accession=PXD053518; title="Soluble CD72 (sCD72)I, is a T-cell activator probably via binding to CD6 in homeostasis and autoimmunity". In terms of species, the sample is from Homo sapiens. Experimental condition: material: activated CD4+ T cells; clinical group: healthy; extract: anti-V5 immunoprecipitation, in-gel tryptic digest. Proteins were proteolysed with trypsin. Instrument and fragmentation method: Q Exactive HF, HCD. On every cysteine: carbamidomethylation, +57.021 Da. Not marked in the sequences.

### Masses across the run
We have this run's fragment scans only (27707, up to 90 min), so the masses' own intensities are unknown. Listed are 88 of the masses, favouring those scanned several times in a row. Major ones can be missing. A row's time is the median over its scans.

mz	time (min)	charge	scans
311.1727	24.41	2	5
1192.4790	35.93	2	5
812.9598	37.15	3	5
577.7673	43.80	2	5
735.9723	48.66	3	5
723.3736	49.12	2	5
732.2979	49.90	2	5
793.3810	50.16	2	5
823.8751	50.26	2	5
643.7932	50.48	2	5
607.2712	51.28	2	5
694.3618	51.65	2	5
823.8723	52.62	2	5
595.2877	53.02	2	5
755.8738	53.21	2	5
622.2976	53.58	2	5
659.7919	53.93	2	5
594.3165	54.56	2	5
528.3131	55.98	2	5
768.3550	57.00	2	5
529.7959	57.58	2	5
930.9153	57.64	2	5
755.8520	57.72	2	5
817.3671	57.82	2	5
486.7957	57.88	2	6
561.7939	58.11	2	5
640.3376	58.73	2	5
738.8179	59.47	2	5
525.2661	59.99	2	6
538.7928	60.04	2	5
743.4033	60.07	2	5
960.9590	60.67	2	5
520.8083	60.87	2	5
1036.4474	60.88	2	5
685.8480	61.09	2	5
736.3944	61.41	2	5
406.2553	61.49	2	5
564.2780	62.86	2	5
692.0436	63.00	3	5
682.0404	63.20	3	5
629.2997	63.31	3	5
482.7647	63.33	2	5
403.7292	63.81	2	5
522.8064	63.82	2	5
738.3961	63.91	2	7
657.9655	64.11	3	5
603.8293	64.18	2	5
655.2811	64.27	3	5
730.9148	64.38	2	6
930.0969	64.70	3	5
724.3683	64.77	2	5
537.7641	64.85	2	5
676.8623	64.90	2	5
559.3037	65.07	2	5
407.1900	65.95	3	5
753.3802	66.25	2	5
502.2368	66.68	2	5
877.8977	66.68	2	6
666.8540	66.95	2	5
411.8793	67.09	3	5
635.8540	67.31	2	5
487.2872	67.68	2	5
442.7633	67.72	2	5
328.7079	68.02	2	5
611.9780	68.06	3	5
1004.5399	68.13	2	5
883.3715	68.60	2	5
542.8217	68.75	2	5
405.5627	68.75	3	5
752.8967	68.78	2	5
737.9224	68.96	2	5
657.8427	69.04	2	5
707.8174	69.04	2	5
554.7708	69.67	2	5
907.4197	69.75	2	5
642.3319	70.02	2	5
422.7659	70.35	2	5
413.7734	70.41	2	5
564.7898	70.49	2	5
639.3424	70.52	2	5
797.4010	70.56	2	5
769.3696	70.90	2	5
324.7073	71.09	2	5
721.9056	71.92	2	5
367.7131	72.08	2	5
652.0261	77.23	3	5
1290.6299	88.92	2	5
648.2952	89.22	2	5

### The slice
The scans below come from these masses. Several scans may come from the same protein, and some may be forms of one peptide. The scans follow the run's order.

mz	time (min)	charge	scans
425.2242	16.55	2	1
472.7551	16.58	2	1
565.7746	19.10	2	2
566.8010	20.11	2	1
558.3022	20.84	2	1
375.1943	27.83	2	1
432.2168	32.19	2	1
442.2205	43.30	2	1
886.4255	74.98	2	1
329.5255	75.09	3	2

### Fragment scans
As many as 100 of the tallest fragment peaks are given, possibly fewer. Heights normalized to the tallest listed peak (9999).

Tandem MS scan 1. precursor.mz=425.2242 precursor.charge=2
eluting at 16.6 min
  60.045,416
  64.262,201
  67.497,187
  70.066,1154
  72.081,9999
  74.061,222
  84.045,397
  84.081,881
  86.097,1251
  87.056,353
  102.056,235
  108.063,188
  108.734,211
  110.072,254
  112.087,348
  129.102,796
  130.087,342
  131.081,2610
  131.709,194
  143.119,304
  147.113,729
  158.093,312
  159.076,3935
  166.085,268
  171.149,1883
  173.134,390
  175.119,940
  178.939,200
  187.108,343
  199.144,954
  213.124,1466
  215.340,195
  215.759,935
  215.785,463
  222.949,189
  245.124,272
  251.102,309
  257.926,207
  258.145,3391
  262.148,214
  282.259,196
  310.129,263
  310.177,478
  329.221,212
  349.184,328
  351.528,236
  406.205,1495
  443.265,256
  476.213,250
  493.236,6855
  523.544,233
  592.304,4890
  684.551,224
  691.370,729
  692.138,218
What each peak is: [(175.119, "y1"), (262.148, "y2"), (349.184, "y3"), (406.205, "y4"), (493.236, "y5"), (592.304, "y6"), (691.370, "y7"), (159.076, "b2"), (258.145, "b3"), (158.093, "y1-NH3"), (245.124, "y2-NH3"), (476.213, "y5-NH3"), (60.045, "a1"), (131.081, "a2"), (171.149, "int. VV-CO"), (187.108, "int. VS"), (199.144, "int. VV"), (72.081, "immonium V"), (112.087, "immonium R-NH3")]
ID: SAVVSGSSR
Estimated confidence: high, 99%
From: Keratin, type II cytoskeletal 3 (KRT3, P12035) (or a close relative), a common contaminant

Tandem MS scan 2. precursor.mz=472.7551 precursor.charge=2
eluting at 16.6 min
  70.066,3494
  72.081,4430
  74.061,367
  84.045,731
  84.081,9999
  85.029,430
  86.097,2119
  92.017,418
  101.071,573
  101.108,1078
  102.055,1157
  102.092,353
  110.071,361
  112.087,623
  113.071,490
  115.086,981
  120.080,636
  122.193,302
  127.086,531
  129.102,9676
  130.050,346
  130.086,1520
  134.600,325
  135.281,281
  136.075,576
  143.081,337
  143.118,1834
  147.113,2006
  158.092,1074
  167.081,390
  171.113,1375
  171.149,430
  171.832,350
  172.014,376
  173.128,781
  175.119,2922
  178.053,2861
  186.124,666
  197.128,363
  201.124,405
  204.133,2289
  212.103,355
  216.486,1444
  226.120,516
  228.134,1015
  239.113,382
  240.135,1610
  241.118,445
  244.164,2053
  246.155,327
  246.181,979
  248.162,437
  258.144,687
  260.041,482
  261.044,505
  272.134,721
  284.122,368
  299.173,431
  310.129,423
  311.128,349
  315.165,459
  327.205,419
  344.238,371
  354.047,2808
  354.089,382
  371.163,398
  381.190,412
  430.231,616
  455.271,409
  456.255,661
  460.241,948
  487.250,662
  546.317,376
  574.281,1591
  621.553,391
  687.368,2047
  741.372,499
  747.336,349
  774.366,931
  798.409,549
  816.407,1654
What each peak is: [(147.113, "y1"), (204.133, "y2"), (430.231, "y4"), (487.250, "y5"), (574.281, "y6"), (687.368, "y7"), (816.407, "y8"), (258.144, "b2"), (741.372, "b7"), (129.102, "y1-H2O"), (130.086, "y1-NH3"), (186.124, "y2-H2O"), (315.165, "y3-H2O"), (240.135, "b2-H2O"), (241.118, "b2-NH3"), (101.108, "a1"), (284.122, "int. GPE"), (70.066, "immonium P"), (84.045, "immonium E-H2O"), (84.081, "immonium K-NH3"), (86.097, "immonium L/I"), (102.055, "immonium E")]
ID: KELSGPEGK
Estimated confidence: high, 99%
From: Docking protein 2 (DOK2, O60496)

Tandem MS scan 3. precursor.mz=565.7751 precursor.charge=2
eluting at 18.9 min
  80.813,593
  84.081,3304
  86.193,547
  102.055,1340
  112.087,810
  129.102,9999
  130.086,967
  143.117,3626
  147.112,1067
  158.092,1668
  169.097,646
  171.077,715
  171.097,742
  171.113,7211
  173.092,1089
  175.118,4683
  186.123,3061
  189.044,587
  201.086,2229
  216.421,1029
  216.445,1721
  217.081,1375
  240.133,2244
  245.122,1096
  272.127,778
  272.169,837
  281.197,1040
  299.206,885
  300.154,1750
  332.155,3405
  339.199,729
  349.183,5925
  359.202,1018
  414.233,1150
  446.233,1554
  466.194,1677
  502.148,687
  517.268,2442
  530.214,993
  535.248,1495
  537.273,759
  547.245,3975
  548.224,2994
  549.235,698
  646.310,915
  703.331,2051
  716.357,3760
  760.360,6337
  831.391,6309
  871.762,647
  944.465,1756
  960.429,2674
What each peak is: [(175.118, "y1"), (272.169, "y2"), (359.202, "y3"), (446.233, "y4"), (517.268, "y5"), (646.310, "y6"), (703.331, "y7"), (760.360, "y8"), (831.391, "y9"), (960.429, "y10"), (171.113, "b2"), (300.154, "b3"), (158.092, "y1-NH3"), (143.117, "a2"), (102.055, "immonium E"), (112.087, "immonium R-NH3")]
ID: VAEAGGEASSPR
Estimated confidence: high, 99%
From: Docking protein 2 (DOK2, O60496)

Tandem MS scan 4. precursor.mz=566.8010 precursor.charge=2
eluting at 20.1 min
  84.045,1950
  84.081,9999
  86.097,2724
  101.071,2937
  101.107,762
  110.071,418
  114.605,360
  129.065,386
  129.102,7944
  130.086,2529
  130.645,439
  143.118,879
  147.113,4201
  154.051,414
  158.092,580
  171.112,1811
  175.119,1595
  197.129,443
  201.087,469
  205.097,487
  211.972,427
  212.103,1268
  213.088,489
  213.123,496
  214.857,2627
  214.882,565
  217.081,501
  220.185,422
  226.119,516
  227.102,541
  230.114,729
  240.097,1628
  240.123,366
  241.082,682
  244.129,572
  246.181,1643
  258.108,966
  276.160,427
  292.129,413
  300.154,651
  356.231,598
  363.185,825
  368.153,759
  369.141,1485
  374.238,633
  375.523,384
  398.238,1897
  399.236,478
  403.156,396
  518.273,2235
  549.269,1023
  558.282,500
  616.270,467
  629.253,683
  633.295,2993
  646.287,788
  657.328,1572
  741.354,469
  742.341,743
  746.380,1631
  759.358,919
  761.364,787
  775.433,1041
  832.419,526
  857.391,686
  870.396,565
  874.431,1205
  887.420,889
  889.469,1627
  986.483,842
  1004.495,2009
What each peak is: [(147.113, "y1"), (246.181, "y2"), (374.238, "y3"), (775.433, "y7"), (889.469, "y8"), (1004.495, "y9"), (244.129, "b2"), (646.287, "b6"), (759.358, "b7"), (887.420, "b8"), (986.483, "b9"), (129.102, "y1-H2O"), (130.086, "y1-NH3"), (356.231, "y3-H2O"), (226.119, "b2-H2O"), (227.102, "b2-NH3"), (629.253, "b6-NH3"), (741.354, "b7-H2O"), (742.341, "b7-NH3"), (870.396, "b8-NH3"), (101.107, "a1"), (558.282, "parent-NH3²⁺"), (403.156, "int. NSNS"), (84.045, "immonium Q-NH3"), (84.081, "immonium K-NH3"), (86.097, "immonium L/I"), (101.071, "immonium Q")]
ID: KDNSNSLQVK
Estimated confidence: high, 99%
From: RAS guanyl-releasing protein 2 (RASGRP2, Q7LDG7)

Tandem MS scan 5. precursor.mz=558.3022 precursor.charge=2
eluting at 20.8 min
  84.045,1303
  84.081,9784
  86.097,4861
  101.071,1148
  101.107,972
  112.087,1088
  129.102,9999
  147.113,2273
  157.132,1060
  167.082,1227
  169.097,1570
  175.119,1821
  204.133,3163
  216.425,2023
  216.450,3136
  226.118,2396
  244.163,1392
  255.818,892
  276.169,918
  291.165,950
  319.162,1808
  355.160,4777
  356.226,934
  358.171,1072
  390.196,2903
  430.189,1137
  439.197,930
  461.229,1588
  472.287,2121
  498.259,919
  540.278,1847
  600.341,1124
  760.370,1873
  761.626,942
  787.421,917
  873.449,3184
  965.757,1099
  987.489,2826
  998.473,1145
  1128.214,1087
What each peak is: [(175.119, "y1"), (276.169, "y2"), (472.287, "y4"), (600.341, "y5"), (760.370, "y6"), (873.449, "y7"), (987.489, "y8"), (356.226, "b3"), (226.118, "b2-NH3"), (101.107, "a1"), (84.045, "immonium Q-NH3"), (84.081, "immonium K-NH3"), (86.097, "immonium L/I"), (101.071, "immonium Q"), (112.087, "immonium R-NH3")]
ID: KNICQPVTR
Estimated confidence: high, 99%
From: Schlafen family member 5 (SLFN5, Q08AF3)

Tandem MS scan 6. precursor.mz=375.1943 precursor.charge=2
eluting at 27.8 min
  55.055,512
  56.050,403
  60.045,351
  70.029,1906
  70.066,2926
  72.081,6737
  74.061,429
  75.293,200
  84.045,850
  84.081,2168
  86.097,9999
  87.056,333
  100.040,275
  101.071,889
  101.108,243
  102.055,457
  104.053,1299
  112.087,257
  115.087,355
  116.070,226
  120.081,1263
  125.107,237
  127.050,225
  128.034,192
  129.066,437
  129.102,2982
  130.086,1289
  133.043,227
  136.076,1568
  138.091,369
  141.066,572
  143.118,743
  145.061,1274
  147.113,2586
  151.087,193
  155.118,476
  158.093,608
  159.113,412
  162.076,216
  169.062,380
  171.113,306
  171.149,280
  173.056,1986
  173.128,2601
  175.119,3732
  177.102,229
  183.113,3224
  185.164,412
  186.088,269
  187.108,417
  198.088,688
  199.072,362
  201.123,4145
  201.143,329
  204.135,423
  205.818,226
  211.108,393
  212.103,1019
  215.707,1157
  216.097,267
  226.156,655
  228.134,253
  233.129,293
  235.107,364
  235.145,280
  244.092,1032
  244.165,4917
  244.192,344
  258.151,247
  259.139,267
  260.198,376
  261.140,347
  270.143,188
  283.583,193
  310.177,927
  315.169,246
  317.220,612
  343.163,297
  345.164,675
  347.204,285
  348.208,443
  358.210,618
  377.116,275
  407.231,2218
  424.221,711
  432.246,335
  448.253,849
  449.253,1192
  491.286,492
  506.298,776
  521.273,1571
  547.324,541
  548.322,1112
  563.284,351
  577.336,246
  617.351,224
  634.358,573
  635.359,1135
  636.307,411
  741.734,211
What each peak is: [(147.113, "y1"), (244.165, "y2"), (407.231, "y3"), (506.298, "y4"), (577.336, "y5"), (634.358, "y6"), (173.056, "b2"), (244.092, "b3"), (343.163, "b4"), (129.102, "y1-H2O"), (130.086, "y1-NH3"), (226.156, "y2-H2O"), (145.061, "a2"), (216.097, "a3"), (315.169, "a4"), (228.134, "int. GAV"), (70.066, "immonium P"), (72.081, "immonium V"), (84.081, "immonium K-NH3"), (101.108, "immonium K"), (136.076, "immonium Y")]
ID: N(deam)GAVYPK
Estimated confidence: high, 99%
From: Galactose mutarotase (GALM, Q96C23)

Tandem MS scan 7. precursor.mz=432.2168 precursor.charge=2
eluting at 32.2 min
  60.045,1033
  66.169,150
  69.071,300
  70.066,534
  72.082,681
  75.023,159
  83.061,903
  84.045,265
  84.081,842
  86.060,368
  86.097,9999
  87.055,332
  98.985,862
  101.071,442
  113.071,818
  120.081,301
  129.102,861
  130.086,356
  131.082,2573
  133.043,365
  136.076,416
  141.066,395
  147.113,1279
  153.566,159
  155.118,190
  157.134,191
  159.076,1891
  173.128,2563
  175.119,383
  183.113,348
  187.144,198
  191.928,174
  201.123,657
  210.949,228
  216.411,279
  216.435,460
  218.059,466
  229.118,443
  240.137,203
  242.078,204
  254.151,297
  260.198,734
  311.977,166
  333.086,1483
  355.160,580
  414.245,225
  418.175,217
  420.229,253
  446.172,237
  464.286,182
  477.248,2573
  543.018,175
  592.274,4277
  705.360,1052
What each peak is: [(147.113, "y1"), (260.198, "y2"), (420.229, "y3"), (477.248, "y4"), (592.274, "y5"), (705.360, "y6"), (159.076, "b2"), (129.102, "y1-H2O"), (130.086, "y1-NH3"), (141.066, "b2-H2O"), (254.151, "b3-H2O"), (131.082, "a2"), (173.128, "int. SI-CO"), (183.113, "int. SI-H2O"), (201.123, "int. SI"), (218.059, "int. GC"), (229.118, "int. ID"), (333.086, "int. DGC"), (446.172, "int. IDGC"), (60.045, "immonium S"), (84.081, "immonium K-NH3"), (86.097, "immonium L/I"), (133.043, "immonium C(cam)")]
ID: ASIDGCIK
Estimated confidence: high, 99%
From: Schlafen family member 5 (SLFN5, Q08AF3)

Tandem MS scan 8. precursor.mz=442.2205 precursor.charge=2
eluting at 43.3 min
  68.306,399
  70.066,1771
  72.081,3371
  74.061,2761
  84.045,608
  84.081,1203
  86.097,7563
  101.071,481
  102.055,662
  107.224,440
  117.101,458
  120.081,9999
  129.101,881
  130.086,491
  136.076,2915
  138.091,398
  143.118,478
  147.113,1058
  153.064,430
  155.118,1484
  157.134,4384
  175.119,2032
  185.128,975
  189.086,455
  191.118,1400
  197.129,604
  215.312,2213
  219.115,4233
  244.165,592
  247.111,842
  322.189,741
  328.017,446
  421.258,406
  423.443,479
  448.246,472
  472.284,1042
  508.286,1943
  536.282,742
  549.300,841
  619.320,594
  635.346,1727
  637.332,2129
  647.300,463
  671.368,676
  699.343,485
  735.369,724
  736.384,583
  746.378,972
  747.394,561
What each peak is: [(175.119, "y1"), (322.189, "y2"), (421.258, "y3"), (508.286, "y4"), (637.332, "y5"), (736.384, "y6"), (247.111, "b2"), (619.320, "y5-H2O"), (219.115, "a2"), (72.081, "immonium V"), (84.045, "immonium E-H2O"), (102.055, "immonium E"), (120.081, "immonium F")]
ID: M(ox)VESVFR
Estimated confidence: high, 99%
From: RAS guanyl-releasing protein 2 (RASGRP2, Q7LDG7)

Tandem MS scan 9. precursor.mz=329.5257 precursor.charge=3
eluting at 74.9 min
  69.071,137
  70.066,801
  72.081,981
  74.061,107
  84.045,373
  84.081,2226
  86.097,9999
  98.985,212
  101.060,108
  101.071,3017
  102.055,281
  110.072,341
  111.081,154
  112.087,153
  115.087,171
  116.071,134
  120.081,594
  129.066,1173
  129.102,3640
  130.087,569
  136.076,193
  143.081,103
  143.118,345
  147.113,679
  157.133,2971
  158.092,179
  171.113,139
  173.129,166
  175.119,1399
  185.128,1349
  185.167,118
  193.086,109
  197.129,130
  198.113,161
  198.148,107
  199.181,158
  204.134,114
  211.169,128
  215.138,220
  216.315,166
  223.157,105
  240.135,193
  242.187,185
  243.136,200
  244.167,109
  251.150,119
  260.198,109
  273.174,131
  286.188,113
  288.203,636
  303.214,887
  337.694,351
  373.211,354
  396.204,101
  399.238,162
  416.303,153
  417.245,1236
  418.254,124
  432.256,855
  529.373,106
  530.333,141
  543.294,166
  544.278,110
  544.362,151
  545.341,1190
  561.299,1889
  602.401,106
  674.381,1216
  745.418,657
What each peak is: [(175.119, "y1"), (303.214, "y2"), (432.256, "y3"), (561.299, "y4"), (674.381, "y5"), (337.694, "y5²⁺"), (745.418, "y6"), (373.211, "y6²⁺"), (129.066, "b2"), (158.092, "y1-NH3"), (286.188, "y2-NH3"), (543.294, "y4-H2O"), (544.278, "y4-NH3"), (101.071, "a2"), (157.133, "int. AL-CO"), (185.128, "int. AL"), (215.138, "int. LE-CO"), (243.136, "int. LE"), (84.045, "immonium E-H2O"), (84.081, "immonium K-NH3"), (86.097, "immonium L/I"), (102.055, "immonium E"), (112.087, "immonium R-NH3")]
ID: GALALEEKR
Estimated confidence: fairly high, 90%
From: Myosin-9 (MYH9, P35579)

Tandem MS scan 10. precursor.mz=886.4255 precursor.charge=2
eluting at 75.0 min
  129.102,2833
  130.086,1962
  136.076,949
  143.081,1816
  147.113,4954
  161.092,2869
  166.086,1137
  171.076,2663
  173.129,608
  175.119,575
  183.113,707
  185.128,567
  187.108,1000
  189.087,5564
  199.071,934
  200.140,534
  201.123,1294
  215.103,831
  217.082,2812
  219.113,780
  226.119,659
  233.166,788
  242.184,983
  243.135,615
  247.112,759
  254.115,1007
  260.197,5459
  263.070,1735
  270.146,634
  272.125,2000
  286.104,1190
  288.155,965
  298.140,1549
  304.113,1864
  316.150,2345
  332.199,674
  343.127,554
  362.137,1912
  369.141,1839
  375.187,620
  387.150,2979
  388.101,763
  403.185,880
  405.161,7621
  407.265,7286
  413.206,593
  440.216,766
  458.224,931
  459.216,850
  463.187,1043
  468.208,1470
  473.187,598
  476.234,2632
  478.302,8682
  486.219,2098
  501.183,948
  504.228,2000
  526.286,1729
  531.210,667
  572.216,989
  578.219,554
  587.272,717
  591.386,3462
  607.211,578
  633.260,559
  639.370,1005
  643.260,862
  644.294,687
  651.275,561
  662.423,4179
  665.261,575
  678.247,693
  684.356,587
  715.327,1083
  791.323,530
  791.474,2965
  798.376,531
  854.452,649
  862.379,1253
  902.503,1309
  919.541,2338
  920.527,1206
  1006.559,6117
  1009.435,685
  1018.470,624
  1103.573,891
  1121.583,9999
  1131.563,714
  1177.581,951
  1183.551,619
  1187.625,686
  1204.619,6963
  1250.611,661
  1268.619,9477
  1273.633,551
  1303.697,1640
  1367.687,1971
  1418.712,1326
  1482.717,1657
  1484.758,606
What each peak is: [(147.113, "y1"), (260.197, "y2"), (407.265, "y3"), (478.302, "y4"), (591.386, "y5"), (662.423, "y6"), (791.474, "y7"), (1006.559, "y9"), (1121.583, "y10"), (1268.619, "y11"), (1367.687, "y12"), (1482.717, "y13"), (189.087, "b2"), (405.161, "b4"), (504.228, "b5"), (129.102, "y1-H2O"), (130.086, "y1-NH3"), (242.184, "y2-H2O"), (902.503, "y8-NH3"), (1103.573, "y10-H2O"), (1204.619, "y11-CH4SO"), (1250.611, "y11-H2O"), (1303.697, "y12-CH4SO"), (1418.712, "y13-CH4SO"), (171.076, "b2-H2O"), (272.125, "b3-H2O"), (387.150, "b4-H2O"), (486.219, "b5-H2O"), (633.260, "b6-H2O"), (161.092, "a2"), (476.234, "a5"), (185.128, "int. AL"), (187.108, "int. DV-CO"), (199.071, "int. TD-H2O"), (215.103, "int. DV"), (217.082, "int. TD"), (219.113, "int. AF"), (247.112, "int. VM(ox)"), (263.070, "int. M(ox)D"), (286.104, "int. STD-H2O"), (298.140, "int. TDV-H2O"), (304.113, "int. STD"), (316.150, "int. TDV"), (332.199, "int. LAF"), (362.137, "int. DVM(ox)"), (403.185, "int. STDV"), (463.187, "int. TDVM(ox)")]
ID: TSTDVM(ox)DSQEALAFLK
Estimated confidence: high, 99%
From: Schlafen family member 5 (SLFN5, Q08AF3)

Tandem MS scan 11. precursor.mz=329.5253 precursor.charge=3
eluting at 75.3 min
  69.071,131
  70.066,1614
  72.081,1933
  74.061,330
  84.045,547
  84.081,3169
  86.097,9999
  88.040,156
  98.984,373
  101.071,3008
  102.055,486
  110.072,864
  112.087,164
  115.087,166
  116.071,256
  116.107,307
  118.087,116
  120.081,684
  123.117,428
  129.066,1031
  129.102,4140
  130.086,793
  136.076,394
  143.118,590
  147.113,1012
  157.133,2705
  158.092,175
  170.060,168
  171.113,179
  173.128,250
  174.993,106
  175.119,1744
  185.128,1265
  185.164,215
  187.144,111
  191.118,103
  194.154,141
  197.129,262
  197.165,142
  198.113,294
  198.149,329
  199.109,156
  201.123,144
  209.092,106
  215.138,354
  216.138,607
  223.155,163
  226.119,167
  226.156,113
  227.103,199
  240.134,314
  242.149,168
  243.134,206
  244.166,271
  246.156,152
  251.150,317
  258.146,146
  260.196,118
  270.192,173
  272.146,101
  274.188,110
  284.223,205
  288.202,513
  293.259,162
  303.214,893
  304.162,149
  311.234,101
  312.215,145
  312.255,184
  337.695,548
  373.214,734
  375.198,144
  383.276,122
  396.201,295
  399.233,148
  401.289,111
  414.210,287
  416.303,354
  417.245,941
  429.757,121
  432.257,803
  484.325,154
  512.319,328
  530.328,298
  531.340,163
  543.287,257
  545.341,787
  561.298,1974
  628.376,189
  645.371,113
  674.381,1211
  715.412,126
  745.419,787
The same precursor as scan 9 and at about the same time. Shared peaks include that scan's y1, y2, y3, y4, y5, y5²⁺, y6 and y6²⁺.
What each peak is: [(175.119, "y1"), (303.214, "y2"), (432.257, "y3"), (561.298, "y4"), (674.381, "y5"), (337.695, "y5²⁺"), (745.419, "y6"), (373.214, "y6²⁺"), (429.757, "y7²⁺"), (129.066, "b2"), (242.149, "b3"), (158.092, "y1-NH3"), (543.287, "y4-H2O"), (272.146, "y4-H2O²⁺"), (101.071, "a2"), (157.133, "int. AL-CO"), (185.128, "int. AL"), (215.138, "int. LE-CO"), (240.134, "int. EK-H2O"), (243.134, "int. LE"), (258.146, "int. EK"), (84.045, "immonium E-H2O"), (84.081, "immonium K-NH3"), (86.097, "immonium L/I"), (102.055, "immonium E"), (112.087, "immonium R-NH3")]
ID: GALALEEKR
Estimated confidence: fairly high, 90%
From: Myosin-9 (MYH9, P35579)

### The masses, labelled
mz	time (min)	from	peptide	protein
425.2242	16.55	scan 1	SAVVSGSSR	KRT3 (or a close relative), a contaminant
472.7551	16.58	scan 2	KELSGPEGK	DOK2
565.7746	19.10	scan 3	VAEAGGEASSPR	DOK2
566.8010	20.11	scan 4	KDNSNSLQVK	RASGRP2
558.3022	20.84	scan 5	KNICQPVTR	SLFN5
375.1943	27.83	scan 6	N(deam)GAVYPK	GALM
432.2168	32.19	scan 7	ASIDGCIK	SLFN5
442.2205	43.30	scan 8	M(ox)VESVFR	RASGRP2
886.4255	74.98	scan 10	TSTDVM(ox)DSQEALAFLK	SLFN5
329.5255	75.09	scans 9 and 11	GALALEEKR	MYH9

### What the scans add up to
- Scans 2 and 3: 2 peptides of Docking protein 2 (DOK2, O60496). These scans cover residues 68-79 and 119-127 of its 412 residues.
- Scans 4 and 8: 2 peptides of RAS guanyl-releasing protein 2 (RASGRP2, Q7LDG7). These scans cover residues 65-74 and 430-436 of its 609 residues.
- Scans 5, 7 and 10: 3 peptides of Schlafen family member 5 (SLFN5, Q08AF3). These scans cover residues 123-138, 253-260 and 624-632 of its 891 residues.